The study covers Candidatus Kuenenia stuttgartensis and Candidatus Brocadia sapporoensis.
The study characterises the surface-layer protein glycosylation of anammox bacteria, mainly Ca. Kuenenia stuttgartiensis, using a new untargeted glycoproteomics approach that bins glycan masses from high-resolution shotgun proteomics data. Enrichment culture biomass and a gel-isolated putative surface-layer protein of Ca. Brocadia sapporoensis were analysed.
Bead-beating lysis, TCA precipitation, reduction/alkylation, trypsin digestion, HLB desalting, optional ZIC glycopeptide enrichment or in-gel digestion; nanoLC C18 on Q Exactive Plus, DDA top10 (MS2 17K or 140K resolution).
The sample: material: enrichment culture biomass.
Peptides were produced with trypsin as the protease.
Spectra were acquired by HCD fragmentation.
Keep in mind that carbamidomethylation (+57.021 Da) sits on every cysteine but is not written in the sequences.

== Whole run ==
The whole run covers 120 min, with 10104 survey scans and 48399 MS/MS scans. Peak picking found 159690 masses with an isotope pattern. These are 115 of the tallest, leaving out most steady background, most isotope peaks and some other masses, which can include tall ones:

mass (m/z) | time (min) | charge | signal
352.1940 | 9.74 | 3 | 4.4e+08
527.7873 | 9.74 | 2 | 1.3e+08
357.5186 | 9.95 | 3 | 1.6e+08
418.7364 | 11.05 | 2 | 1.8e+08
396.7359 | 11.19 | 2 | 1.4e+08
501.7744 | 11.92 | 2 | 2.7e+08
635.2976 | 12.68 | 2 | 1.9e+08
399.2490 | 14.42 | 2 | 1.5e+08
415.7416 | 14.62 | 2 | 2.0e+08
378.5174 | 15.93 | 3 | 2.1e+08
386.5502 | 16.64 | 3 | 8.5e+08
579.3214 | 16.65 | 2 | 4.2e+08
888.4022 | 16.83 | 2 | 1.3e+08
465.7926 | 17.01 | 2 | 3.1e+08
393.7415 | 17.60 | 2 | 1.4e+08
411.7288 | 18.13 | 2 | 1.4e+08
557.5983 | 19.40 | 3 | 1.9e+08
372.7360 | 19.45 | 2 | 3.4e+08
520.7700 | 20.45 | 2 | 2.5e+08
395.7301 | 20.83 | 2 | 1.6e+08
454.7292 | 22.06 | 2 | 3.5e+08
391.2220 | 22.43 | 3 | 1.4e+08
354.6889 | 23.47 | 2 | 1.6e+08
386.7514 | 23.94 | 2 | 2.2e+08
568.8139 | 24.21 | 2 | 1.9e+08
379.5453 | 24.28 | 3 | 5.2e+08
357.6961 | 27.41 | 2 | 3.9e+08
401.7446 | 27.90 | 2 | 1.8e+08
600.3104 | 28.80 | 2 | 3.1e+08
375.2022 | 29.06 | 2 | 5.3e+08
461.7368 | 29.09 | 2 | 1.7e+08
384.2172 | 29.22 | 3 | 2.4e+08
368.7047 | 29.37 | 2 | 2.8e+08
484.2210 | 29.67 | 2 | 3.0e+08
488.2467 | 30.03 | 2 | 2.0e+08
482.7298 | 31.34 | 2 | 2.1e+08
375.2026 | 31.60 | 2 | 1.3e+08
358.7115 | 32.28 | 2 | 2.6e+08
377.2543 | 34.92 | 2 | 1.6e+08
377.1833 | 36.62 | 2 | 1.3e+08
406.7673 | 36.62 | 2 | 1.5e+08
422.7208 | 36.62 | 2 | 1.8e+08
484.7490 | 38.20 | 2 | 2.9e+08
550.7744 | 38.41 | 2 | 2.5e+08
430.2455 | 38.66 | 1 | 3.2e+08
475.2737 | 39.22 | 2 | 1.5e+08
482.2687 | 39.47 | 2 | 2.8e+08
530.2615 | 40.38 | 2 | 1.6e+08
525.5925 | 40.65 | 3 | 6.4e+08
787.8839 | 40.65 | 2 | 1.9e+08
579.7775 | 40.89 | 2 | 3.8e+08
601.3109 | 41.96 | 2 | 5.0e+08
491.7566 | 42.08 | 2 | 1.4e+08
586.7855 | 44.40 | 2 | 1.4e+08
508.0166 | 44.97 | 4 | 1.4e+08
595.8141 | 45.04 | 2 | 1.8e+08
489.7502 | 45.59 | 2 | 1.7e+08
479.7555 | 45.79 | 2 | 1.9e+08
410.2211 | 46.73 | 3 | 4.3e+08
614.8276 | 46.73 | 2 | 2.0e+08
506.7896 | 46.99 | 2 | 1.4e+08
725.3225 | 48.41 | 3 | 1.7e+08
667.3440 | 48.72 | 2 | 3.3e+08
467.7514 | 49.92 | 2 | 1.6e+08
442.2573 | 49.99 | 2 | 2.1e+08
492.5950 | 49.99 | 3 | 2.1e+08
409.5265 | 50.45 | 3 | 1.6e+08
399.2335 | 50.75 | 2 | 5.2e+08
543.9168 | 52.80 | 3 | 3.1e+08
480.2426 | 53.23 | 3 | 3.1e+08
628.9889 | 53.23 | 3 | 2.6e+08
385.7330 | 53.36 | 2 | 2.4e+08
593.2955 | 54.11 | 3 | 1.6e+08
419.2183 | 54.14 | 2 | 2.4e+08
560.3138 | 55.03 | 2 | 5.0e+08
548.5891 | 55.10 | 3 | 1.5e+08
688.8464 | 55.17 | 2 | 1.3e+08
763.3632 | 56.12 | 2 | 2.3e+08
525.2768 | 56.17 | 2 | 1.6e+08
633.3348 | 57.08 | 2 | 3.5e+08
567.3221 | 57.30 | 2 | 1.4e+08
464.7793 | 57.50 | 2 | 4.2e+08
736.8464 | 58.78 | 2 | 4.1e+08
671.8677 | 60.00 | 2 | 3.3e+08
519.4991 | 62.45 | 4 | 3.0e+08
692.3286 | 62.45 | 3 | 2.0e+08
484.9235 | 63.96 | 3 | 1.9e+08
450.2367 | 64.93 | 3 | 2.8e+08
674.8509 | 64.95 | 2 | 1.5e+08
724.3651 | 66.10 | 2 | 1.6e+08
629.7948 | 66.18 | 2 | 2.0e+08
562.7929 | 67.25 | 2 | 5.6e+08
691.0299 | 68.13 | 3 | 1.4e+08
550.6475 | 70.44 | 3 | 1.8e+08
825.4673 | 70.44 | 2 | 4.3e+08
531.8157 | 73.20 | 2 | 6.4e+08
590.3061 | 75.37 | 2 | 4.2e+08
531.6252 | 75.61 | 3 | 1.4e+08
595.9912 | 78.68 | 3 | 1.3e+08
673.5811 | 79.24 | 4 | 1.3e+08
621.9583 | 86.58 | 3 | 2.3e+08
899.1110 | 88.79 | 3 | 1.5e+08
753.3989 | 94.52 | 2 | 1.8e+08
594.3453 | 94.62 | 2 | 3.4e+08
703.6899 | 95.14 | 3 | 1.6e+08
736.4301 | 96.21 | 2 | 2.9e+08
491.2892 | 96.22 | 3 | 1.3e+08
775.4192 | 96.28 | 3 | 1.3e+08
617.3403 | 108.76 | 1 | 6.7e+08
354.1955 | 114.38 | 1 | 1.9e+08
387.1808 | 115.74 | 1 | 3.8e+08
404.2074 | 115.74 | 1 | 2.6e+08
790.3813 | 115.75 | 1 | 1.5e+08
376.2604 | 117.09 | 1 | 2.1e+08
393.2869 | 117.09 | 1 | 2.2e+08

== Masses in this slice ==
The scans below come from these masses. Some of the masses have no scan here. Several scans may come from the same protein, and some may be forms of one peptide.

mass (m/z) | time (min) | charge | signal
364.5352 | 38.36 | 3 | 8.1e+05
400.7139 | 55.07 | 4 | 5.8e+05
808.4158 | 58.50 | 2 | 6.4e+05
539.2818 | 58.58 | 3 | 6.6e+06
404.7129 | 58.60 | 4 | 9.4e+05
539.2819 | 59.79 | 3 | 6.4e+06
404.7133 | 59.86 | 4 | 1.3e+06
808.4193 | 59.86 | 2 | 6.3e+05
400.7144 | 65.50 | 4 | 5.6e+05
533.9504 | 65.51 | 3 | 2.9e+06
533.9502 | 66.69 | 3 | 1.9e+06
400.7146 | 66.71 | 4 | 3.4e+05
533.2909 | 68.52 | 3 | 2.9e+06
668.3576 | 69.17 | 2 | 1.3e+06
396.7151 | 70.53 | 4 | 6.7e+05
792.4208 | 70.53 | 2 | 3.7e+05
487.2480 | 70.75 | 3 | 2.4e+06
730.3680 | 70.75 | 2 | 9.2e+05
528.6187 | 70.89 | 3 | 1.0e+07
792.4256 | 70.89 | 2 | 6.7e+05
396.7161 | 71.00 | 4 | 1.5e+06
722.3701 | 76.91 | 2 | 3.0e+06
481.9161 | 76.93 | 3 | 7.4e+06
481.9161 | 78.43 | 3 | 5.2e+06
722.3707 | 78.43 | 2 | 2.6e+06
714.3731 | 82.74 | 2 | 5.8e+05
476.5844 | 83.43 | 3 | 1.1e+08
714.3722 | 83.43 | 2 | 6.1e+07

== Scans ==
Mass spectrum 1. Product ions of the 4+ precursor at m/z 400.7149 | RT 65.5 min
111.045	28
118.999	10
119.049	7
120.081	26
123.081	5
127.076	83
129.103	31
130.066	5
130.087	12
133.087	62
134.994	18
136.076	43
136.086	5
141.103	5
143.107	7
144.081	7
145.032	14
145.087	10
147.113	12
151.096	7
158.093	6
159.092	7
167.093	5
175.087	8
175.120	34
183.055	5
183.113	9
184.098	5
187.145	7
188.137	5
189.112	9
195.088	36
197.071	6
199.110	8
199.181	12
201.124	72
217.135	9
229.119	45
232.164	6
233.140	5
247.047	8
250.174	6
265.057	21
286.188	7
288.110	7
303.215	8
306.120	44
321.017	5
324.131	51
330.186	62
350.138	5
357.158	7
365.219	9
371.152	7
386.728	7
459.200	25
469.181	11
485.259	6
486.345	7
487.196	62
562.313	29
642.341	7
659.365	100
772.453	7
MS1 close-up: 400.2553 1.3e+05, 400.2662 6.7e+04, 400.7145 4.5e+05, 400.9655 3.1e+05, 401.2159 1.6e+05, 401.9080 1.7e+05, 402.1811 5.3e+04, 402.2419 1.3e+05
Leading candidate: HGEYLDLLPGW(+15.99)KR [0.70]
From: Hydroxylamine oxidoreductase (hao, Q1PX48, Kuenenia stuttgartiensis), if the peptide is right
What each peak is: 175.12 y1 +R, 303.22 y2 +K, 562.31 y4 +GW(+15.99), 659.37 y5 +P, 330.19 y5++, 772.45 y6 +L, 386.73 y6++, 195.09 b2 +HG, 324.13 b3 +E, 487.20 b4 +Y, 158.09 y1-NH3, 286.19 y2-NH3, 642.34 y5-NH3, 306.12 b3-H2O, 469.18 b4-H2O, 167.09 a2, 459.20 a4, 201.12 internal LD-CO, 229.12 internal LD, 350.14 internal GEY, 357.16 internal PGW(+15.99), 136.08 imm(Y), 159.09 imm(W)

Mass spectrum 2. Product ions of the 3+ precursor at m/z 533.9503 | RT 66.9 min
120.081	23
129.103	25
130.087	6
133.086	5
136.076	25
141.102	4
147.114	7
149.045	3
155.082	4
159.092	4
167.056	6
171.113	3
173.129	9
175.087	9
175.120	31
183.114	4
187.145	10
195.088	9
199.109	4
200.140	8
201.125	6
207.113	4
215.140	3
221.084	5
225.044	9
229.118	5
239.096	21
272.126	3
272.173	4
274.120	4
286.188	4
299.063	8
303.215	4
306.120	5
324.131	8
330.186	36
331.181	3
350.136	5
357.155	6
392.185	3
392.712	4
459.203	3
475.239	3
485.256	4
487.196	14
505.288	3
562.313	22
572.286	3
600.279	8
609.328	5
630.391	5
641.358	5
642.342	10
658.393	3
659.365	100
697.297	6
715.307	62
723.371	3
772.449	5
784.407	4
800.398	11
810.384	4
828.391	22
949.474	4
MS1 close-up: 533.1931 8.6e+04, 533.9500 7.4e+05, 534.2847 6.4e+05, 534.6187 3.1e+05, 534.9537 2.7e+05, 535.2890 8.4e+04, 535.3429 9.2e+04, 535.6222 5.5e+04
Leading candidate: HGEYLDLLPGW(+15.99)KR [0.90]
From: Hydroxylamine oxidoreductase (hao, Q1PX48, Kuenenia stuttgartiensis)
What each peak is: 175.12 y1 +R, 303.22 y2 +K, 505.29 y3 +W(+15.99), 562.31 y4 +G, 659.37 y5 +P, 330.19 y5++, 772.45 y6 +L, 195.09 b2 +HG, 324.13 b3 +E, 487.20 b4 +Y, 600.28 b5 +L, 715.31 b6 +D, 828.39 b7 +L, 286.19 y2-NH3, 642.34 y5-NH3, 723.37 y12-NH3++, 306.12 b3-H2O, 697.30 b6-H2O, 810.38 b7-H2O, 459.20 a4, 572.29 a5, 800.40 a7, 155.08 internal PG, 201.13 internal LD-CO, 229.12 internal LD, 350.14 internal GEY, 357.16 internal PGW(+15.99), 392.19 internal YLD, 485.26 internal PGW(+15.99)K, 136.08 imm(Y), 159.09 imm(W)

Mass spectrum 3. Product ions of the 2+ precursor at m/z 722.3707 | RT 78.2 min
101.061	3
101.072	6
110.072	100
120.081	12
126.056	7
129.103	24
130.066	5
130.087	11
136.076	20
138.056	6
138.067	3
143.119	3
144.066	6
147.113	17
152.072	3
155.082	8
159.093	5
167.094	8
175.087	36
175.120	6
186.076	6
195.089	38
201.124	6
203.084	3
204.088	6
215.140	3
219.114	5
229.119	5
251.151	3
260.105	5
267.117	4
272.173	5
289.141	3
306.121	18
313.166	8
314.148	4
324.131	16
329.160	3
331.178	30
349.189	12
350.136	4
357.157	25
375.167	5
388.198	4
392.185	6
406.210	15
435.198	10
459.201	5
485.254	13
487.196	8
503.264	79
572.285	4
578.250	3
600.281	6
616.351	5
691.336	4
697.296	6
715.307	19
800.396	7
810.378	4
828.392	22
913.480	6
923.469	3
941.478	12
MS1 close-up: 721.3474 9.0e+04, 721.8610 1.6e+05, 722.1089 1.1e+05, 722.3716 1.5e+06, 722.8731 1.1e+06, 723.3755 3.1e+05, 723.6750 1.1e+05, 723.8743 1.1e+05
Against scan 2, this peptide measures about 156.10 Da lighter. The peaks in common include scan 2's b2, b3, b4, b5, b6 and b7. Shifted by that mass: scan 2's y2 to 147.11 (y1 here), y3 to 349.19 (y2 here), y4 to 406.21 (y3 here), y5 to 503.26 (y4 here), y6 to 616.35 (y5 here).
Leading candidate: HGEYLDLLPGW(+15.99)K [0.90]
From: Hydroxylamine oxidoreductase (hao, Q1PX48, Kuenenia stuttgartiensis)
What each peak is: 147.11 y1 +K, 349.19 y2 +W(+15.99), 406.21 y3 +G, 503.26 y4 +P, 616.35 y5 +L, 195.09 b2 +HG, 324.13 b3 +E, 487.20 b4 +Y, 600.28 b5 +L, 715.31 b6 +D, 828.39 b7 +L, 941.48 b8 +L, 129.10 y1-H2O, 130.09 y1-NH3, 331.18 y2-H2O, 388.20 y3-H2O, 485.25 y4-H2O, 306.12 b3-H2O, 697.30 b6-H2O, 810.38 b7-H2O, 923.47 b8-H2O, 167.09 a2, 459.20 a4, 572.29 a5, 800.40 a7, 913.48 a8, 155.08 internal PG, 201.12 internal LD-CO, 229.12 internal LD, 260.11 internal GW(+15.99), 350.14 internal GEY, 357.16 internal PGW(+15.99), 392.19 internal YLD, 110.07 imm(H), 136.08 imm(Y), 159.09 imm(W)

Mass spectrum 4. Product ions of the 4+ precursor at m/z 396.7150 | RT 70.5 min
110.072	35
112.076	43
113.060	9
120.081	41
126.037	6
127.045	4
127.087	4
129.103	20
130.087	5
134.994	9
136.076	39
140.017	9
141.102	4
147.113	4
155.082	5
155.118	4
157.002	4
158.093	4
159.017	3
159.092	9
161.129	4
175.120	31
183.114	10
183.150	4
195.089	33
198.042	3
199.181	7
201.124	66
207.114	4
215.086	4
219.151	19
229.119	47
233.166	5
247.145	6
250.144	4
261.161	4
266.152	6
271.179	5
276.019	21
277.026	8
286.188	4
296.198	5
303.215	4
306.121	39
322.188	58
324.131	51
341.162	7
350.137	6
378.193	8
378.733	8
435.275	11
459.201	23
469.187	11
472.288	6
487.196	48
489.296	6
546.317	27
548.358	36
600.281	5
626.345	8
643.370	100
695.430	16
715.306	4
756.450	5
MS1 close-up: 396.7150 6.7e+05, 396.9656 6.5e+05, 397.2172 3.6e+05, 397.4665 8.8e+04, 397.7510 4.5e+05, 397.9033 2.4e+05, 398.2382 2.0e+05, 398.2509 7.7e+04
Relative to scan 2, the neutral mass is about 16.00 Da lighter. Recurring here: that scan's b2, b3, b4, b5, b6, y1 and y2. Moved by the same mass, divided by the ion's charge: scan 2's y3 to 489.30, y4 to 546.32, y5 to 643.37, y5++ to 322.19, y6 to 756.45.
Leading candidate: HGEYLDLLPGWKR [0.99]
From: Hydroxylamine oxidoreductase (hao, Q1PX48, Kuenenia stuttgartiensis)
What each peak is: 175.12 y1 +R, 303.22 y2 +K, 489.30 y3 +W, 546.32 y4 +G, 643.37 y5 +P, 322.19 y5++, 756.45 y6 +L, 378.73 y6++, 435.28 y7++ +L, 195.09 b2 +HG, 324.13 b3 +E, 487.20 b4 +Y, 600.28 b5 +L, 715.31 b6 +D, 158.09 y1-NH3, 286.19 y2-NH3, 626.35 y5-NH3, 306.12 b3-H2O, 469.19 b4-H2O, 459.20 a4, 127.09 internal PG-CO, 155.08 internal PG, 201.12 internal LD-CO, 229.12 internal LD, 341.16 internal PGW, 350.14 internal GEY, 110.07 imm(H), 136.08 imm(Y), 159.09 imm(W)

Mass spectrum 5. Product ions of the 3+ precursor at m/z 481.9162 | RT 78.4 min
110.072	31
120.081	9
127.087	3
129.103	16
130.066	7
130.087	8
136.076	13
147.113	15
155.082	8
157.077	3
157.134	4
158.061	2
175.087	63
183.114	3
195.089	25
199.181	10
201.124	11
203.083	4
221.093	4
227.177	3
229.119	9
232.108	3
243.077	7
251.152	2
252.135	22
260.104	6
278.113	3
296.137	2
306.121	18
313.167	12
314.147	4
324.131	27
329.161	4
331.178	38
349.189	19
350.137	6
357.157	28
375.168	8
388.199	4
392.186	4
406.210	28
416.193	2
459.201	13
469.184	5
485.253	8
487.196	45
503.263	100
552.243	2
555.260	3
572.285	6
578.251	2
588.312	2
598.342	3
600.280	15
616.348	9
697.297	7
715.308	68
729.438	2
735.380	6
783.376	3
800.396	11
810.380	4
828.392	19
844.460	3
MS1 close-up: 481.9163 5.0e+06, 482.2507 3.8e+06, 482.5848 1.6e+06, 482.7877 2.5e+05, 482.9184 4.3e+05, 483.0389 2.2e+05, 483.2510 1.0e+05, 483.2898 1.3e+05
The same neutral mass as scan 3, in a different charge state and at about the same time. Shared peaks include scan 3's b5, b6, b7, y1, y2, y3, y4 and y5.
Leading candidate: HGEYLDLLPGW(+15.99)K [0.90]
From: Hydroxylamine oxidoreductase (hao, Q1PX48, Kuenenia stuttgartiensis)
What each peak is: 147.11 y1 +K, 349.19 y2 +W(+15.99), 406.21 y3 +G, 503.26 y4 +P, 252.14 y4++, 616.35 y5 +L, 729.44 y6 +L, 844.46 y7 +D, 195.09 b2 +HG, 324.13 b3 +E, 487.20 b4 +Y, 600.28 b5 +L, 715.31 b6 +D, 828.39 b7 +L, 129.10 y1-H2O, 130.09 y1-NH3, 331.18 y2-H2O, 388.20 y3-H2O, 485.25 y4-H2O, 306.12 b3-H2O, 469.18 b4-H2O, 697.30 b6-H2O, 810.38 b7-H2O, 296.14 a3, 459.20 a4, 572.29 a5, 800.40 a7, 127.09 internal PG-CO, 155.08 internal PG, 199.18 internal LL-CO, 201.12 internal LD-CO, 227.18 internal LL, 229.12 internal LD, 232.11 internal GW(+15.99)-CO, 260.10 internal GW(+15.99), 350.14 internal GEY, 357.16 internal PGW(+15.99), 392.19 internal YLD, 110.07 imm(H), 136.08 imm(Y)

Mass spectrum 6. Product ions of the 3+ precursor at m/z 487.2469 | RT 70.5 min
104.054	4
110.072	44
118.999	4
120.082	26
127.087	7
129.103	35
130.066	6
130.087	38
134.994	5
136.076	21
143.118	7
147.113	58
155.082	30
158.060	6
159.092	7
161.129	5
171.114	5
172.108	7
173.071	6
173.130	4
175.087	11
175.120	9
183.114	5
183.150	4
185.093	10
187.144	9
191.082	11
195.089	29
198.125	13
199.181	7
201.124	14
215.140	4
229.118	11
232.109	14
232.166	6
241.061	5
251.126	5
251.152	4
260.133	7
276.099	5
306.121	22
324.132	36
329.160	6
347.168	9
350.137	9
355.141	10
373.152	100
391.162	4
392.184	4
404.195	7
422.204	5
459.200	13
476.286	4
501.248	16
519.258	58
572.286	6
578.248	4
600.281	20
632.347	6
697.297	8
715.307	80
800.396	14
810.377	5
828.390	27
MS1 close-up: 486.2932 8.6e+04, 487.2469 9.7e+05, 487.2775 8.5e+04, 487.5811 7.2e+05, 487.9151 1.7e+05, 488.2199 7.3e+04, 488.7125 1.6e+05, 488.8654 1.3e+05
Against scan 3, the neutral mass is about 15.99 Da heavier. The peaks in common include scan 3's b2, b3, b5, b6, b7 and y1. Moved by the same mass: that scan's y3 to 422.20, y4 to 519.26, y5 to 632.35.
Leading candidate: HGEYLDLLPGW(+31.99)K [0.90]
From: Hydroxylamine oxidoreductase (hao, Q1PX48, Kuenenia stuttgartiensis)
What each peak is: 147.11 y1 +K, 422.20 y3 +GW(+31.99), 519.26 y4 +P, 260.13 y4++, 632.35 y5 +L, 195.09 b2 +HG, 324.13 b3 +E, 600.28 b5 +YL, 715.31 b6 +D, 828.39 b7 +L, 129.10 y1-H2O, 130.09 y1-NH3, 404.20 y3-H2O, 501.25 y4-H2O, 306.12 b3-H2O, 697.30 b6-H2O, 810.38 b7-H2O, 572.29 a5, 800.40 a7, 127.09 internal PG-CO, 155.08 internal PG, 201.12 internal LD-CO, 229.12 internal LD, 276.10 internal GW(+31.99), 350.14 internal GEY, 373.15 internal PGW(+31.99), 392.18 internal YLD, 110.07 imm(H), 136.08 imm(Y), 159.09 imm(W)

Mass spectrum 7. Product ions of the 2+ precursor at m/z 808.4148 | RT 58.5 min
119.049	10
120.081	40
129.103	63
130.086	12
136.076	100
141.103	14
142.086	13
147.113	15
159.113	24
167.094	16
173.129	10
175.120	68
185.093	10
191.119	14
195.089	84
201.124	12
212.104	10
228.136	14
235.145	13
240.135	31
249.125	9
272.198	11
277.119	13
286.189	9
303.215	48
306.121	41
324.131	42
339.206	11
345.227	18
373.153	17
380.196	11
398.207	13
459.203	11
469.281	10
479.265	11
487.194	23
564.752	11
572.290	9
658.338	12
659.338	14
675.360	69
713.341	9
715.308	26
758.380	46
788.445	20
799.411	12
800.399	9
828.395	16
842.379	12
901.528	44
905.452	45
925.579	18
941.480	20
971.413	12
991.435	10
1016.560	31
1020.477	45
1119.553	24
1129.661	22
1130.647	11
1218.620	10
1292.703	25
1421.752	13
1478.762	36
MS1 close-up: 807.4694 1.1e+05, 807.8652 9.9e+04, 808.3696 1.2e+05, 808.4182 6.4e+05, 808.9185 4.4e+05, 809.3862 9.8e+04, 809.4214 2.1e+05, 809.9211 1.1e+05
Against scan 4, this peptide measures about 31.98 Da heavier. The peaks in common include scan 4's b2, b3, b4, b6, y1 and y2. Moved by the same mass: that scan's y5 to 675.36, y6 to 788.45.
Leading candidate: HGEYLDLLPGW(+31.99)KR [0.85]
From: Hydroxylamine oxidoreductase (hao, Q1PX48, Kuenenia stuttgartiensis)
What each peak is: 175.12 y1 +R, 303.22 y2 +K, 675.36 y5 +PGW(+31.99), 788.45 y6 +L, 901.53 y7 +L, 1016.56 y8 +D, 1292.70 y10 +YL, 1421.75 y11 +E, 1478.76 y12 +G, 195.09 b2 +HG, 324.13 b3 +E, 487.19 b4 +Y, 715.31 b6 +LD, 828.40 b7 +L, 941.48 b8 +L, 286.19 y2-NH3, 658.34 y5-NH3, 306.12 b3-H2O, 167.09 a2, 459.20 a4, 800.40 a7, 799.41 precursor-H2O++, 373.15 internal PGW(+31.99), 136.08 imm(Y)

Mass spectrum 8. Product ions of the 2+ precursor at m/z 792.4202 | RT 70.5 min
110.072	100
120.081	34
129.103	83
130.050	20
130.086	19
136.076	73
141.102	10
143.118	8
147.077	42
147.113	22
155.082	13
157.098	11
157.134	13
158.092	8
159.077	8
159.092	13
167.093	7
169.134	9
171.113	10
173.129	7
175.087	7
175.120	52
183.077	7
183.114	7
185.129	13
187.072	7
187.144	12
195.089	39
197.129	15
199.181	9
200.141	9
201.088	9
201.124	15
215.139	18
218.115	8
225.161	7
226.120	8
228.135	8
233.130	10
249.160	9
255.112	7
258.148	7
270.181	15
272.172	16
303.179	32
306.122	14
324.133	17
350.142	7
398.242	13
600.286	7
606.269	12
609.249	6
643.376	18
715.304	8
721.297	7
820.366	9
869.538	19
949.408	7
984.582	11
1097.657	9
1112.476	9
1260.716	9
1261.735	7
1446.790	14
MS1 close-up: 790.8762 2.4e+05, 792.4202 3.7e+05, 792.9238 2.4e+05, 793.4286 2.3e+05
Same neutral mass as scan 4, at another charge and at about the same time. Recurring here: scan 4's b2, b3, b5, b6, y1 and y5.
Leading candidate: HGEYLDLLPGWKR [0.99]
From: Hydroxylamine oxidoreductase (hao, Q1PX48, Kuenenia stuttgartiensis)
What each peak is: 175.12 y1 +R, 643.38 y5, 869.54 y7 +LL, 984.58 y8 +D, 1097.66 y9 +L, 1260.72 y10 +Y, 1446.79 y12 +GE, 195.09 b2 +HG, 324.13 b3 +E, 600.29 b5 +YL, 715.30 b6 +D, 158.09 y1-NH3, 306.12 b3-H2O, 167.09 a2, 110.07 imm(H), 136.08 imm(Y), 159.09 imm(W)
Likely interfering peptide: GVLAEYEVDMGDQR (2+, m/z 791.37): 157.10 b2, 270.18 b3, 303.18 y2, 606.27 y5, 721.30 y6, 820.37 y7, 949.41 y8, 1112.48 y9

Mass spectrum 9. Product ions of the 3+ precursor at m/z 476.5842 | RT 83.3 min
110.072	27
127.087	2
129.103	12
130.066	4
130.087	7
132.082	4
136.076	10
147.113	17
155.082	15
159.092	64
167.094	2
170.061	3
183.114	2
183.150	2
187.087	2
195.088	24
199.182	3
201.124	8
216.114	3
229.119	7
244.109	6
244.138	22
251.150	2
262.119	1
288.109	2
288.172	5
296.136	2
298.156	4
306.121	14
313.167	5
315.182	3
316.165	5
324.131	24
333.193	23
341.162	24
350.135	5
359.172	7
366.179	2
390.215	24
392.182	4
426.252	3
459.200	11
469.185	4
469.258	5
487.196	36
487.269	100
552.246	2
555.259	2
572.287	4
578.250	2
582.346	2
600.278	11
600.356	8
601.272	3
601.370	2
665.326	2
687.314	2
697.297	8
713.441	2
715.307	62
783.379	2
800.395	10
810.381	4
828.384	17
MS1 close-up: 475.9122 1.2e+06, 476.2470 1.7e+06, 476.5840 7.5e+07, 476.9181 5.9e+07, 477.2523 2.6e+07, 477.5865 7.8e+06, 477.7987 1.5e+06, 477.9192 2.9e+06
Against scan 5, this peptide measures about 16.00 Da lighter. The peaks in common include scan 5's b2, b3, b4, b5, b6, b7 and y1. Moved by the same mass, divided by the ion's charge: scan 5's y2 to 333.19, y3 to 390.22, y4 to 487.27, y4++ to 244.14, y5 to 600.36.
Leading candidate: HGEYLDLLPGWK [0.99]
From: Hydroxylamine oxidoreductase (hao, Q1PX48, Kuenenia stuttgartiensis)
What each peak is: 147.11 y1 +K, 333.19 y2 +W, 390.22 y3 +G, 487.27 y4 +P, 244.14 y4++, 600.36 y5 +L, 713.44 y6 +L, 195.09 b2 +HG, 324.13 b3 +E, 487.20 b4 +Y, 600.28 b5 +L, 715.31 b6 +D, 828.38 b7 +L, 129.10 y1-H2O, 130.09 y1-NH3, 315.18 y2-H2O, 316.17 y2-NH3, 469.26 y4-H2O, 306.12 b3-H2O, 469.19 b4-H2O, 697.30 b6-H2O, 810.38 b7-H2O, 167.09 a2, 296.14 a3, 459.20 a4, 572.29 a5, 687.31 a6, 800.40 a7, 127.09 internal PG-CO, 155.08 internal PG, 201.12 internal LD-CO, 216.11 internal GW-CO, 229.12 internal LD, 244.11 internal GW, 341.16 internal PGW, 350.14 internal GEY, 392.18 internal YLD, 110.07 imm(H), 136.08 imm(Y), 159.09 imm(W)

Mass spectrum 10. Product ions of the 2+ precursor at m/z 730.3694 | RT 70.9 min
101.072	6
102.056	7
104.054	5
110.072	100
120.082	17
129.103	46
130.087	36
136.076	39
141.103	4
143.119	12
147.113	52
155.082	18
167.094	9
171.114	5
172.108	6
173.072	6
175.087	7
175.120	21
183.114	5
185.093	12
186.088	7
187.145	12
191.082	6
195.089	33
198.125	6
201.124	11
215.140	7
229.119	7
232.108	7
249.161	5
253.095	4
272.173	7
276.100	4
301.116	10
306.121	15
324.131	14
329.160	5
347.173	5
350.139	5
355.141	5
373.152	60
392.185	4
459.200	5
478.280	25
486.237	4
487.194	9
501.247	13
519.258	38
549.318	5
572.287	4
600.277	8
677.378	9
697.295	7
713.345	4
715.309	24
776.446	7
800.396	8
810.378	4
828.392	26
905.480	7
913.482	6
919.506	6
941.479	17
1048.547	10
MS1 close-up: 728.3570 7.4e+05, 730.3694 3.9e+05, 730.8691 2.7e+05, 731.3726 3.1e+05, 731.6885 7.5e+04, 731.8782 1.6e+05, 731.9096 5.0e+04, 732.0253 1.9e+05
Same neutral mass as scan 6, in a different charge state and at about the same time. The peaks in common include scan 6's b2, b3, b5, b6, b7, y1 and y4.
Leading candidate: HGEYLDLLPGW(+31.99)K [0.90]
From: Hydroxylamine oxidoreductase (hao, Q1PX48, Kuenenia stuttgartiensis)
What each peak is: 147.11 y1 +K, 519.26 y4 +PGW(+31.99), 195.09 b2 +HG, 324.13 b3 +E, 487.19 b4 +Y, 600.28 b5 +L, 715.31 b6 +D, 828.39 b7 +L, 941.48 b8 +L, 129.10 y1-H2O, 130.09 y1-NH3, 347.17 y2-H2O, 501.25 y4-H2O, 306.12 b3-H2O, 697.30 b6-H2O, 810.38 b7-H2O, 167.09 a2, 459.20 a4, 572.29 a5, 800.40 a7, 913.48 a8, 155.08 internal PG, 201.12 internal LD-CO, 229.12 internal LD, 276.10 internal GW(+31.99), 350.14 internal GEY, 373.15 internal PGW(+31.99), 392.19 internal YLD, 486.24 internal LPGW(+31.99), 102.06 imm(E), 110.07 imm(H), 136.08 imm(Y)

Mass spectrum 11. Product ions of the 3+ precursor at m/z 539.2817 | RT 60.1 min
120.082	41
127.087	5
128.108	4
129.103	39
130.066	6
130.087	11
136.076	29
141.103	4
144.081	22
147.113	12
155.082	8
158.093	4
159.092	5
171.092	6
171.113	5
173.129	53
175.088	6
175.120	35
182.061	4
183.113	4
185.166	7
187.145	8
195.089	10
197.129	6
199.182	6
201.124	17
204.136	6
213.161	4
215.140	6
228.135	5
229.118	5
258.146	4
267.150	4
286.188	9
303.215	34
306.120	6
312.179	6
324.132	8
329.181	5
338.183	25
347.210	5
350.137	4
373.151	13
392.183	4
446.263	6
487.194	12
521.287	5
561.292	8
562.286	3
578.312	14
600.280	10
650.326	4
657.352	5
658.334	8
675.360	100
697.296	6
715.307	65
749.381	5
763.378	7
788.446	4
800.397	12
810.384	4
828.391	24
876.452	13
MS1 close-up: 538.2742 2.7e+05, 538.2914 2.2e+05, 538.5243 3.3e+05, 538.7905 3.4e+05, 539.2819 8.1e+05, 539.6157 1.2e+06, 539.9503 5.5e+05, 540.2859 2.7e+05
The same neutral mass as scan 7, in a different charge state, but 2 min later. The peaks in common include that scan's b3, b4, b6, b7, y1, y2, y5 and y6.
Leading candidate: HGEYLDLLPGW(+31.99)KR [0.90]
From: Hydroxylamine oxidoreductase (hao, Q1PX48, Kuenenia stuttgartiensis)
What each peak is: 175.12 y1 +R, 303.22 y2 +K, 521.29 y3 +W(+31.99), 578.31 y4 +G, 675.36 y5 +P, 338.18 y5++, 788.45 y6 +L, 195.09 b2 +HG, 324.13 b3 +E, 487.19 b4 +Y, 600.28 b5 +L, 715.31 b6 +D, 828.39 b7 +L, 158.09 y1-NH3, 286.19 y2-NH3, 658.33 y5-NH3, 306.12 b3-H2O, 697.30 b6-H2O, 810.38 b7-H2O, 800.40 a7, 127.09 internal PG-CO, 155.08 internal PG, 201.12 internal LD-CO, 229.12 internal LD, 350.14 internal GEY, 373.15 internal PGW(+31.99), 392.18 internal YLD, 136.08 imm(Y), 159.09 imm(W)

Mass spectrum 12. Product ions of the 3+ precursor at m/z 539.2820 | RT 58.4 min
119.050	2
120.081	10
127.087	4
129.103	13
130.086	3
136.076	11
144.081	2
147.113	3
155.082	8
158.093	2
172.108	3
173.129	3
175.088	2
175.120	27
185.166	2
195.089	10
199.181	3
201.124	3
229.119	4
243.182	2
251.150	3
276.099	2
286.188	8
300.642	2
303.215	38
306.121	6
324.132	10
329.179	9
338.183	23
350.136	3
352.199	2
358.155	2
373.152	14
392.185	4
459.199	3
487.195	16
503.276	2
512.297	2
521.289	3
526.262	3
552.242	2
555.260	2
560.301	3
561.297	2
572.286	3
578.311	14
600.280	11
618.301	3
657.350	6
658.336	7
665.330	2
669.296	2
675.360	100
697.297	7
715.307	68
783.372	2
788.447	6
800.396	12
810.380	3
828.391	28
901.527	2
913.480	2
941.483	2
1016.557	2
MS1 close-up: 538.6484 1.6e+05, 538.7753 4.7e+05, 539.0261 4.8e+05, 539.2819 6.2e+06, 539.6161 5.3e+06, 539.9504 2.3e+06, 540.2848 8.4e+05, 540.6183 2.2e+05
Same precursor as scan 11, but 2 min earlier. The peaks in common include that scan's b7, y1, y2, y3, y4, y5, y5++ and y6.
Leading candidate: HGEYLDLLPGW(+31.99)KR [0.85]
From: Hydroxylamine oxidoreductase (hao, Q1PX48, Kuenenia stuttgartiensis)
What each peak is: 175.12 y1 +R, 303.22 y2 +K, 521.29 y3 +W(+31.99), 578.31 y4 +G, 675.36 y5 +P, 338.18 y5++, 788.45 y6 +L, 901.53 y7 +L, 1016.56 y8 +D, 195.09 b2 +HG, 324.13 b3 +E, 487.20 b4 +Y, 600.28 b5 +L, 300.64 b5++, 715.31 b6 +D, 358.16 b6++, 828.39 b7 +L, 941.48 b8 +L, 158.09 y1-NH3, 286.19 y2-NH3, 503.28 y3-H2O, 658.34 y5-NH3, 306.12 b3-H2O, 697.30 b6-H2O, 810.38 b7-H2O, 459.20 a4, 572.29 a5, 800.40 a7, 913.48 a8, 127.09 internal PG-CO, 155.08 internal PG, 201.12 internal LD-CO, 229.12 internal LD, 276.10 internal GW(+31.99), 350.14 internal GEY, 373.15 internal PGW(+31.99), 392.19 internal YLD, 136.08 imm(Y)

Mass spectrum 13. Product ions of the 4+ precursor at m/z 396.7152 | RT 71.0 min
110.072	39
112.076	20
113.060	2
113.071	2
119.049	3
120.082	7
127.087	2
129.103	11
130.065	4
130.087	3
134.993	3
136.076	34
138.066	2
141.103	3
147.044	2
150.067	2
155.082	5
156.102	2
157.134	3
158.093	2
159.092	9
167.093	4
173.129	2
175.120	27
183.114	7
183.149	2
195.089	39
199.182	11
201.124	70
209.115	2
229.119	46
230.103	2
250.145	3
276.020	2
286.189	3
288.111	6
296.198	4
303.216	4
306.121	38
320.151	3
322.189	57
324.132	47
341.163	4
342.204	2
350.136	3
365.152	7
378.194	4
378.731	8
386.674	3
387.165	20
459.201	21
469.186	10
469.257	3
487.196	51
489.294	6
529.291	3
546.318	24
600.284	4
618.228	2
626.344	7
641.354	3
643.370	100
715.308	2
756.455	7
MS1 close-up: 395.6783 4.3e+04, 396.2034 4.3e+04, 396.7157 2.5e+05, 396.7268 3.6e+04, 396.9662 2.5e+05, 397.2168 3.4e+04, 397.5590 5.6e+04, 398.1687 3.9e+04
Same precursor as scan 4 and at about the same time. Recurring here: scan 4's y1, y2, y3, y4, y5, y5++, y6 and y6++.
Leading candidate: HGEYLDLLPGWKR [0.99]
From: Hydroxylamine oxidoreductase (hao, Q1PX48, Kuenenia stuttgartiensis)
What each peak is: 175.12 y1 +R, 303.22 y2 +K, 489.29 y3 +W, 546.32 y4 +G, 643.37 y5 +P, 322.19 y5++, 756.46 y6 +L, 378.73 y6++, 195.09 b2 +HG, 324.13 b3 +E, 487.20 b4 +Y, 600.28 b5 +L, 715.31 b6 +D, 158.09 y1-NH3, 286.19 y2-NH3, 529.29 y4-NH3, 626.34 y5-NH3, 306.12 b3-H2O, 469.19 b4-H2O, 167.09 a2, 459.20 a4, 127.09 internal PG-CO, 155.08 internal PG, 201.12 internal LD-CO, 229.12 internal LD, 341.16 internal PGW, 342.20 internal LDL, 350.14 internal GEY, 469.26 internal PGWK, 110.07 imm(H), 136.08 imm(Y), 159.09 imm(W)

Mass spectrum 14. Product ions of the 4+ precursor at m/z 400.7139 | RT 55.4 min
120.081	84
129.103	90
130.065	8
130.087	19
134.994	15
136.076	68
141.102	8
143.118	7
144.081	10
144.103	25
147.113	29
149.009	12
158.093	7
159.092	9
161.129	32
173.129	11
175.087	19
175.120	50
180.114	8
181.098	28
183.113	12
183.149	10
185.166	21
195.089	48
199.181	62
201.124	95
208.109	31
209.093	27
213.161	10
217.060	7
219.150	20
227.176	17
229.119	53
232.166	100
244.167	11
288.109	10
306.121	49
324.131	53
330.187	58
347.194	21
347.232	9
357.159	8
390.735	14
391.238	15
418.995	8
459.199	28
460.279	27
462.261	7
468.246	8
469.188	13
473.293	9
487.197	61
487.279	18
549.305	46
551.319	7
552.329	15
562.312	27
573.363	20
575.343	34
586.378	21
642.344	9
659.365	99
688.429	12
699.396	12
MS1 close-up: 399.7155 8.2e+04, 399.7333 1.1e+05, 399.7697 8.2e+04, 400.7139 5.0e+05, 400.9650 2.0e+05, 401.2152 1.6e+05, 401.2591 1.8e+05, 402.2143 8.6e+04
Same neutral mass as scan 2, at another charge, but 12 min earlier. Recurring here: scan 2's b2, b3, b4, y1, y4, y5 and y5++.
Leading candidate: HGEYLDLLPGW(+15.99)KR [0.70]
From: Hydroxylamine oxidoreductase (hao, Q1PX48, Kuenenia stuttgartiensis), if the peptide is right
What each peak is: 175.12 y1 +R, 562.31 y4 +GW(+15.99)K, 659.37 y5 +P, 330.19 y5++, 195.09 b2 +HG, 324.13 b3 +E, 487.20 b4 +Y, 158.09 y1-NH3, 487.28 y3-H2O, 642.34 y5-NH3, 306.12 b3-H2O, 469.19 b4-H2O, 459.20 a4, 357.16 internal PGW(+15.99), 136.08 imm(Y), 159.09 imm(W)

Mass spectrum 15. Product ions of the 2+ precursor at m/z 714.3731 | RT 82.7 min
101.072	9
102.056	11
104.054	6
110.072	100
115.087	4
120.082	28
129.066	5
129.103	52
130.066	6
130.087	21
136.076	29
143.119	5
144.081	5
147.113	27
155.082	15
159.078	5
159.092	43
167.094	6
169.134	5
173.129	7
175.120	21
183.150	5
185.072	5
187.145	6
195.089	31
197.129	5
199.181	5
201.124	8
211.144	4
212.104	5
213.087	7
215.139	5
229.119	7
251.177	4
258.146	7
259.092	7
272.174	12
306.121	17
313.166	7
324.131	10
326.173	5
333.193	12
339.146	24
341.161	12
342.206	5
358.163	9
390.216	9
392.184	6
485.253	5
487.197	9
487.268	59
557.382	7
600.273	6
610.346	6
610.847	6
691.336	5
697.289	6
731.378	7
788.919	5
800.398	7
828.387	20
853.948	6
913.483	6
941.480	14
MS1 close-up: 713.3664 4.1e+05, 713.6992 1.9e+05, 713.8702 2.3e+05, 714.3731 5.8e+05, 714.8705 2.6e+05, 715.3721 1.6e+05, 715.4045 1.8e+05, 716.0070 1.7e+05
The same neutral mass as scan 9, in a different charge state. Shared peaks include scan 9's b3, b4, b5, b7, y1, y2, y3 and y4.
Leading candidate: HGEYLDLLPGWK [0.99]
From: Hydroxylamine oxidoreductase (hao, Q1PX48, Kuenenia stuttgartiensis)
What each peak is: 147.11 y1 +K, 333.19 y2 +W, 390.22 y3 +G, 487.27 y4 +P, 195.09 b2 +HG, 324.13 b3 +E, 487.20 b4 +Y, 600.27 b5 +L, 358.16 b6++ +D, 828.39 b7 +L, 941.48 b8 +L, 129.10 y1-H2O, 130.09 y1-NH3, 306.12 b3-H2O, 697.29 b6-H2O, 167.09 a2, 800.40 a7, 913.48 a8, 155.08 internal PG, 183.15 internal LP-CO, 201.12 internal LD-CO, 211.14 internal LP, 229.12 internal LD, 341.16 internal PGW, 342.21 internal LDL, 392.18 internal YLD, 102.06 imm(E), 110.07 imm(H), 136.08 imm(Y), 159.09 imm(W)

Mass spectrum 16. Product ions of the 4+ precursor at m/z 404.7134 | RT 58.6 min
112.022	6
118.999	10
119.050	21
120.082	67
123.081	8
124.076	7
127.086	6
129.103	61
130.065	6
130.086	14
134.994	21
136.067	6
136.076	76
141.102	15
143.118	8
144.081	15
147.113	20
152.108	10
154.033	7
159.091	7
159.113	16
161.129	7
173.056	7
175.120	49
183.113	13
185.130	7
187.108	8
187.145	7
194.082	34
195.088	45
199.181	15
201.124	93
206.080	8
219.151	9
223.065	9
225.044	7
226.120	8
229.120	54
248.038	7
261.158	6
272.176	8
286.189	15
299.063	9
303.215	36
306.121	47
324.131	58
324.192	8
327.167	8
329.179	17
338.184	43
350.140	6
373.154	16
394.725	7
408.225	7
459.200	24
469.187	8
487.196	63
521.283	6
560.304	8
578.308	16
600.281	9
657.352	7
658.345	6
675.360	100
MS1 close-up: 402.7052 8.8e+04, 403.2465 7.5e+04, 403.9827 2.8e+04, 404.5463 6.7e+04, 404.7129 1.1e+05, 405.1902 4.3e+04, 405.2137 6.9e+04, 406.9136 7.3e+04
The same neutral mass as scan 12, in a different charge state and at about the same time. Shared peaks include scan 12's b4, b5, y1, y2, y3, y4, y5 and y5++.
Leading candidate: HGEYLDLLPGW(+31.99)KR [0.90]
From: Hydroxylamine oxidoreductase (hao, Q1PX48, Kuenenia stuttgartiensis)
What each peak is: 175.12 y1 +R, 303.22 y2 +K, 521.28 y3 +W(+31.99), 578.31 y4 +G, 675.36 y5 +P, 338.18 y5++, 394.73 y6++ +L, 195.09 b2 +HG, 324.13 b3 +E, 487.20 b4 +Y, 600.28 b5 +L, 286.19 y2-NH3, 306.12 b3-H2O, 469.19 b4-H2O, 459.20 a4, 201.12 internal LD-CO, 229.12 internal LD, 373.15 internal PGW(+31.99), 136.08 imm(Y), 159.09 imm(W)

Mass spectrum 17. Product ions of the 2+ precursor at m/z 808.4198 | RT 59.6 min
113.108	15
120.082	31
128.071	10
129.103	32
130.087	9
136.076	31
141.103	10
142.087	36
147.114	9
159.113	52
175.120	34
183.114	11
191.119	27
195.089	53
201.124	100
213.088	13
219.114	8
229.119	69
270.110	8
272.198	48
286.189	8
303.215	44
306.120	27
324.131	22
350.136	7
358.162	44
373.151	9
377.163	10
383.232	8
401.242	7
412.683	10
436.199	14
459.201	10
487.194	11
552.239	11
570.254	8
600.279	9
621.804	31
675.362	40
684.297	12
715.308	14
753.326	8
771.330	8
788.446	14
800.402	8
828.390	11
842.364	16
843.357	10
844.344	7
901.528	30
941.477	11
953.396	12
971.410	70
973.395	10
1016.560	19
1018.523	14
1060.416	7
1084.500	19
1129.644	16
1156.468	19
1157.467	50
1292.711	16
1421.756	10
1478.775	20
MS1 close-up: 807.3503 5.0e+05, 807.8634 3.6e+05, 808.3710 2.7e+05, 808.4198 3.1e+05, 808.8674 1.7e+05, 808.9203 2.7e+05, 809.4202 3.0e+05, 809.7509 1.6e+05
The same neutral mass as scan 16, at another charge. Shared peaks include that scan's b2, b3, b4, b5, y1, y2 and y5.
Leading candidate: HGEYLDLLPGW(+31.99)KR [0.85]
From: Hydroxylamine oxidoreductase (hao, Q1PX48, Kuenenia stuttgartiensis)
What each peak is: 175.12 y1 +R, 303.22 y2 +K, 675.36 y5 +PGW(+31.99), 788.45 y6 +L, 901.53 y7 +L, 1016.56 y8 +D, 1129.64 y9 +L, 1292.71 y10 +Y, 1421.76 y11 +E, 1478.78 y12 +G, 195.09 b2 +HG, 324.13 b3 +E, 487.19 b4 +Y, 600.28 b5 +L, 715.31 b6 +D, 358.16 b6++, 828.39 b7 +L, 941.48 b8 +L, 286.19 y2-NH3, 306.12 b3-H2O, 459.20 a4, 800.40 a7, 350.14 internal GEY, 373.15 internal PGW(+31.99), 136.08 imm(Y)

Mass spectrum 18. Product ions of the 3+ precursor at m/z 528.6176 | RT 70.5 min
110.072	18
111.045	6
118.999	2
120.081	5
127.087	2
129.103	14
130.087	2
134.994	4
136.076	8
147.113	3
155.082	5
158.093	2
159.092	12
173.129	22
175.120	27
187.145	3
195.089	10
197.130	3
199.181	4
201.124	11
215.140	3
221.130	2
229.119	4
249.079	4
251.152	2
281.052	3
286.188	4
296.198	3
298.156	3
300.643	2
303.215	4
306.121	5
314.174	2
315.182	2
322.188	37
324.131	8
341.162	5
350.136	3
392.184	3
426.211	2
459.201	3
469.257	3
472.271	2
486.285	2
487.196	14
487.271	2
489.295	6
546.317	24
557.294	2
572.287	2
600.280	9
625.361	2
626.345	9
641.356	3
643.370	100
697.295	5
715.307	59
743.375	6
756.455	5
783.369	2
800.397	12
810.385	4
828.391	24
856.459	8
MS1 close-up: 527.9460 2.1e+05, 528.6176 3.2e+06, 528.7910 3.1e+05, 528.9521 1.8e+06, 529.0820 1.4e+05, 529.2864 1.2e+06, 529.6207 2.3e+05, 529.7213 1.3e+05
Same neutral mass as scan 4, in a different charge state and at about the same time. Recurring here: that scan's b6, y1, y2, y3, y4, y5, y5++ and y6.
Leading candidate: HGEYLDLLPGWKR [0.99]
From: Hydroxylamine oxidoreductase (hao, Q1PX48, Kuenenia stuttgartiensis)
What each peak is: 175.12 y1 +R, 303.22 y2 +K, 489.30 y3 +W, 546.32 y4 +G, 643.37 y5 +P, 322.19 y5++, 756.46 y6 +L, 195.09 b2 +HG, 324.13 b3 +E, 487.20 b4 +Y, 600.28 b5 +L, 300.64 b5++, 715.31 b6 +D, 828.39 b7 +L, 158.09 y1-NH3, 286.19 y2-NH3, 472.27 y3-NH3, 626.35 y5-NH3, 306.12 b3-H2O, 697.30 b6-H2O, 810.39 b7-H2O, 459.20 a4, 572.29 a5, 800.40 a7, 127.09 internal PG-CO, 155.08 internal PG, 201.12 internal LD-CO, 229.12 internal LD, 315.18 internal WK, 341.16 internal PGW, 350.14 internal GEY, 392.18 internal YLD, 469.26 internal PGWK, 110.07 imm(H), 136.08 imm(Y), 159.09 imm(W)

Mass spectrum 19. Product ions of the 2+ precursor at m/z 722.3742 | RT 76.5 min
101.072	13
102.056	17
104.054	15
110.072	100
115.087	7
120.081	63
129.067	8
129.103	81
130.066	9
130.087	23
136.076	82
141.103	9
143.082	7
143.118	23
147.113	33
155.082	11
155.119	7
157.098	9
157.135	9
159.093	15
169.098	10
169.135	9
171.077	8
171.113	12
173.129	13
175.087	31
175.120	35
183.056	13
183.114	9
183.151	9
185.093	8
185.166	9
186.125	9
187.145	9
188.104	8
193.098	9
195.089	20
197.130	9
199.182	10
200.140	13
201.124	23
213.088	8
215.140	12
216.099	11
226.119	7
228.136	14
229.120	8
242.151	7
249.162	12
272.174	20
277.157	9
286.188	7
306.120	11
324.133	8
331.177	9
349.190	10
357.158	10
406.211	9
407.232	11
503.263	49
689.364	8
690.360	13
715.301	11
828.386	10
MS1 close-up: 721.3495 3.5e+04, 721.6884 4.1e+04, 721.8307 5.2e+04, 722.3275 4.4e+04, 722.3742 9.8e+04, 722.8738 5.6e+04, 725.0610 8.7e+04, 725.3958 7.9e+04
Same precursor as scan 3, but 2 min earlier. Recurring here: that scan's b2, b3, b6, b7, y1, y2, y3 and y4.
Leading candidate: HGEYLDLLPGW(+15.99)K [0.90]
From: Hydroxylamine oxidoreductase (hao, Q1PX48, Kuenenia stuttgartiensis)
What each peak is: 147.11 y1 +K, 349.19 y2 +W(+15.99), 406.21 y3 +G, 503.26 y4 +P, 195.09 b2 +HG, 324.13 b3 +E, 715.30 b6 +YLD, 828.39 b7 +L, 129.10 y1-H2O, 130.09 y1-NH3, 331.18 y2-H2O, 306.12 b3-H2O, 357.16 internal PGW(+15.99), 102.06 imm(E), 110.07 imm(H), 136.08 imm(Y), 159.09 imm(W)

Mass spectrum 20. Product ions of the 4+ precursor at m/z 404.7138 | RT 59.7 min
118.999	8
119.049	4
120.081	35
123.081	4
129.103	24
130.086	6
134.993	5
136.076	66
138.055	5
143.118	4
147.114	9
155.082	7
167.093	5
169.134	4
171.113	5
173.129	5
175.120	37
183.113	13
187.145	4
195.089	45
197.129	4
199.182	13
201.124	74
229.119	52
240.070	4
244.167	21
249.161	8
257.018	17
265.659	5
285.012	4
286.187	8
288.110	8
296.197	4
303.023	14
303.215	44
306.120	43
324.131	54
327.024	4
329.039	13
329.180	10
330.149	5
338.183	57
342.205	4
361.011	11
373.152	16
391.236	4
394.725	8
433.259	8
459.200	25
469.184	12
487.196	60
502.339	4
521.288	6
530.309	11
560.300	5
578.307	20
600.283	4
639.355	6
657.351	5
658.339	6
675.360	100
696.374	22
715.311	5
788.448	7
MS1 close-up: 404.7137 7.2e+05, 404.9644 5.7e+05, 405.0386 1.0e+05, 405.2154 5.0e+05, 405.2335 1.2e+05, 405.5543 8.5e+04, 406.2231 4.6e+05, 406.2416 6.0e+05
The same neutral mass as scan 17, in a different charge state and at about the same time. Recurring here: that scan's b3, b4, b5, b6, y1, y2, y5 and y6.
Leading candidate: HGEYLDLLPGW(+31.99)KR [0.90]
From: Hydroxylamine oxidoreductase (hao, Q1PX48, Kuenenia stuttgartiensis)
What each peak is: 175.12 y1 +R, 303.22 y2 +K, 521.29 y3 +W(+31.99), 578.31 y4 +G, 675.36 y5 +P, 338.18 y5++, 788.45 y6 +L, 394.73 y6++, 195.09 b2 +HG, 324.13 b3 +E, 487.20 b4 +Y, 600.28 b5 +L, 715.31 b6 +D, 286.19 y2-NH3, 560.30 y4-H2O, 658.34 y5-NH3, 306.12 b3-H2O, 469.18 b4-H2O, 167.09 a2, 459.20 a4, 155.08 internal PG, 201.12 internal LD-CO, 229.12 internal LD, 342.21 internal LDL, 373.15 internal PGW(+31.99), 136.08 imm(Y)

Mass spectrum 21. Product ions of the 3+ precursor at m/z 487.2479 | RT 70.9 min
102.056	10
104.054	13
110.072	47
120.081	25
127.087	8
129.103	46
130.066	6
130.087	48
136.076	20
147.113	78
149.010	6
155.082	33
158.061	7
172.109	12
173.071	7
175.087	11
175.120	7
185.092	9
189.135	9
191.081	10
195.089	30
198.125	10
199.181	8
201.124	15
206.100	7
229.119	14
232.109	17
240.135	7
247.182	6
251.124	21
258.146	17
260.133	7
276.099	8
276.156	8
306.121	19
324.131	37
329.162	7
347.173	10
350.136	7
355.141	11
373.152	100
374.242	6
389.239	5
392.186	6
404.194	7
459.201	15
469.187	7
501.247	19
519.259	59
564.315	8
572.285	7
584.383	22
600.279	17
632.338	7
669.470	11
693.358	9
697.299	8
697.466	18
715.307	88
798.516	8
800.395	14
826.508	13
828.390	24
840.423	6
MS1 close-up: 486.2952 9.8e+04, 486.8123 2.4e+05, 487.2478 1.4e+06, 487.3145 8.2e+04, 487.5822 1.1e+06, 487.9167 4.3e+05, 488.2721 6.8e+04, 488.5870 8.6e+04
The same neutral mass as scan 10, in a different charge state and at about the same time. Shared peaks include that scan's b2, b3, b5, b6, b7, y1 and y4.
Leading candidate: HGEYLDLLPGW(+31.99)K [0.90]
From: Hydroxylamine oxidoreductase (hao, Q1PX48, Kuenenia stuttgartiensis)
What each peak is: 147.11 y1 +K, 519.26 y4 +PGW(+31.99), 260.13 y4++, 632.34 y5 +L, 195.09 b2 +HG, 324.13 b3 +E, 600.28 b5 +YL, 715.31 b6 +D, 828.39 b7 +L, 129.10 y1-H2O, 130.09 y1-NH3, 347.17 y2-H2O, 404.19 y3-H2O, 501.25 y4-H2O, 306.12 b3-H2O, 469.19 b4-H2O, 697.30 b6-H2O, 572.29 a5, 800.40 a7, 127.09 internal PG-CO, 155.08 internal PG, 201.12 internal LD-CO, 229.12 internal LD, 276.10 internal GW(+31.99), 350.14 internal GEY, 373.15 internal PGW(+31.99), 392.19 internal YLD, 102.06 imm(E), 110.07 imm(H), 136.08 imm(Y)

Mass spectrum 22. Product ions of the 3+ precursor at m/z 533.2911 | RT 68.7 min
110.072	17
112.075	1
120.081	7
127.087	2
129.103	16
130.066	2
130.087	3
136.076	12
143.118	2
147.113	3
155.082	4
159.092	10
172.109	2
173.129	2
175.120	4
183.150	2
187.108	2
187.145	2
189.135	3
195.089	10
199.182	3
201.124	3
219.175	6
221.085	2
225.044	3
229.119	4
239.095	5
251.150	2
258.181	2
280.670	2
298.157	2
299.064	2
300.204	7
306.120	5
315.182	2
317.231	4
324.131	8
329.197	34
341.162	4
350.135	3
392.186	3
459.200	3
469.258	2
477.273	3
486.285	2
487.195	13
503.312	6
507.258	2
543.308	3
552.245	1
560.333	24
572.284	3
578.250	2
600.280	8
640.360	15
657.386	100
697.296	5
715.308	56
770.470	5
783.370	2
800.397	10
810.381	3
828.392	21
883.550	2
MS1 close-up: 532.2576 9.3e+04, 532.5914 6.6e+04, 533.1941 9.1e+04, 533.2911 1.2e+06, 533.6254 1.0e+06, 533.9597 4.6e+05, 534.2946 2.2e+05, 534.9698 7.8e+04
Relative to scan 13, the neutral mass is about 14.02 Da heavier. Shared peaks include scan 13's b2, b3, b4, b5 and b6. Shifted by that mass: that scan's y1 to 189.14, y2 to 317.23, y3 to 503.31, y4 to 560.33, y5 to 657.39.
Leading candidate: HGEYLDLLPGWKR(+14.02) [0.55] / HGEYLDLLPGWK(+14.02)R [0.35]
From: Hydroxylamine oxidoreductase (hao, Q1PX48, Kuenenia stuttgartiensis)
What each peak is (first sequence): 189.14 y1 +R(+14.02), 317.23 y2 +K, 503.31 y3 +W, 560.33 y4 +G, 280.67 y4++, 657.39 y5 +P, 329.20 y5++, 770.47 y6 +L, 883.55 y7 +L, 195.09 b2 +HG, 324.13 b3 +E, 487.20 b4 +Y, 600.28 b5 +L, 715.31 b6 +D, 828.39 b7 +L, 172.11 y1-NH3, 300.20 y2-NH3, 486.29 y3-NH3, 543.31 y4-NH3, 640.36 y5-NH3, 306.12 b3-H2O, 697.30 b6-H2O, 810.38 b7-H2O, 459.20 a4, 572.28 a5, 800.40 a7, 127.09 internal PG-CO, 155.08 internal PG, 201.12 internal LD-CO, 229.12 internal LD, 315.18 internal WK, 341.16 internal PGW, 350.14 internal GEY, 392.19 internal YLD, 469.26 internal PGWK, 110.07 imm(H), 136.08 imm(Y), 159.09 imm(W)

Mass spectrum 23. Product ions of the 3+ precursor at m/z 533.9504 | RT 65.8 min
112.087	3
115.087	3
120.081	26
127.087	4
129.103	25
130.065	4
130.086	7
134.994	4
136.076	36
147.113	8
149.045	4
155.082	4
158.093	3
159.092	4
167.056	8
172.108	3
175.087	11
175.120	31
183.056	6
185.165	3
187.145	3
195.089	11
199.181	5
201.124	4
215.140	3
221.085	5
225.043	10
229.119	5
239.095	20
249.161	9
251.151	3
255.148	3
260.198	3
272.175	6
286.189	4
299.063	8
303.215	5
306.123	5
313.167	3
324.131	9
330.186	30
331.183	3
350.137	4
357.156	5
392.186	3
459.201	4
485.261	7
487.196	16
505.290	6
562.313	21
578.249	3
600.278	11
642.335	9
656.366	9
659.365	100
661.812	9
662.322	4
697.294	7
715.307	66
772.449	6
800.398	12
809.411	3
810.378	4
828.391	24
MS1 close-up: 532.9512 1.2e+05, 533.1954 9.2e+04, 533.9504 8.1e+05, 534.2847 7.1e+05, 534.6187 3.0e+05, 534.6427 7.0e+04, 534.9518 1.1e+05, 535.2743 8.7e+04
The same precursor as scan 2. The peaks in common include scan 2's b7, y1, y2, y3, y4, y5, y5++ and y6.
Leading candidate: HGEYLDLLPGW(+15.99)KR [0.90]
From: Hydroxylamine oxidoreductase (hao, Q1PX48, Kuenenia stuttgartiensis)
What each peak is: 175.12 y1 +R, 303.22 y2 +K, 505.29 y3 +W(+15.99), 562.31 y4 +G, 659.37 y5 +P, 330.19 y5++, 772.45 y6 +L, 195.09 b2 +HG, 324.13 b3 +E, 487.20 b4 +Y, 600.28 b5 +L, 715.31 b6 +D, 828.39 b7 +L, 158.09 y1-NH3, 286.19 y2-NH3, 642.34 y5-NH3, 306.12 b3-H2O, 697.29 b6-H2O, 810.38 b7-H2O, 459.20 a4, 800.40 a7, 127.09 internal PG-CO, 155.08 internal PG, 201.12 internal LD-CO, 229.12 internal LD, 350.14 internal GEY, 357.16 internal PGW(+15.99), 392.19 internal YLD, 112.09 imm(R-NH3), 136.08 imm(Y), 159.09 imm(W)

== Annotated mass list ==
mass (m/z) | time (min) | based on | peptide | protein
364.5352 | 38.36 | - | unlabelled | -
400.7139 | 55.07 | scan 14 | HGEYLDLLPGW(+15.99)KR (uncertain) | hao, if the peptide is right
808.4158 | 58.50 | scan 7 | HGEYLDLLPGW(+31.99)KR | hao
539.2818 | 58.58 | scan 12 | HGEYLDLLPGW(+31.99)KR | hao
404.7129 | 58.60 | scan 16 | HGEYLDLLPGW(+31.99)KR | hao
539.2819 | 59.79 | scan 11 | HGEYLDLLPGW(+31.99)KR | hao
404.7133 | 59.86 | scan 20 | HGEYLDLLPGW(+31.99)KR | hao
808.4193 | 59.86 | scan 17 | HGEYLDLLPGW(+31.99)KR | hao
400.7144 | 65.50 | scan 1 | HGEYLDLLPGW(+15.99)KR (uncertain) | hao, if the peptide is right
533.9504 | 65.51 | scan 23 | HGEYLDLLPGW(+15.99)KR | hao
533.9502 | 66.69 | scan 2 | HGEYLDLLPGW(+15.99)KR | hao
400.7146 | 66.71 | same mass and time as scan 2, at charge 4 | HGEYLDLLPGW(+15.99)KR | hao
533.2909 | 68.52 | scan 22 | HGEYLDLLPGWKR(+14.02) (site uncertain) | hao
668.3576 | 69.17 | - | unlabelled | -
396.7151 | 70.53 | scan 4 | HGEYLDLLPGWKR | hao
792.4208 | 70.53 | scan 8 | HGEYLDLLPGWKR | hao
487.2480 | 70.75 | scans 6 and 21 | HGEYLDLLPGW(+31.99)K | hao
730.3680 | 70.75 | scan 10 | HGEYLDLLPGW(+31.99)K | hao
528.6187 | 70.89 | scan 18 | HGEYLDLLPGWKR | hao
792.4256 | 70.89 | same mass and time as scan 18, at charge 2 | HGEYLDLLPGWKR | hao
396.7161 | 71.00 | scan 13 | HGEYLDLLPGWKR | hao
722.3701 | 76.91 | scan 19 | HGEYLDLLPGW(+15.99)K | hao
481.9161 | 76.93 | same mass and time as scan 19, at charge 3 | HGEYLDLLPGW(+15.99)K | hao
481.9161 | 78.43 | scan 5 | HGEYLDLLPGW(+15.99)K | hao
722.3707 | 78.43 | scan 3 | HGEYLDLLPGW(+15.99)K | hao
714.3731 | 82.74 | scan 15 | HGEYLDLLPGWK | hao
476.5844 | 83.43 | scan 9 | HGEYLDLLPGWK | hao
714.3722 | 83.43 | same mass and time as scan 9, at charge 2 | HGEYLDLLPGWK | hao

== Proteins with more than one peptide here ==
- Scans 2, 3, 4, 5, 6, 7, 8, 9, 10, 11, 12, 13, 15, 16, 17, 18, 19, 20, 21, 22 and 23: 2 peptides of Hydroxylamine oxidoreductase (hao, Q1PX48, Kuenenia stuttgartiensis). These scans cover residues 495-507 of its 536 residues. Scans 1 and 14 may belong here too.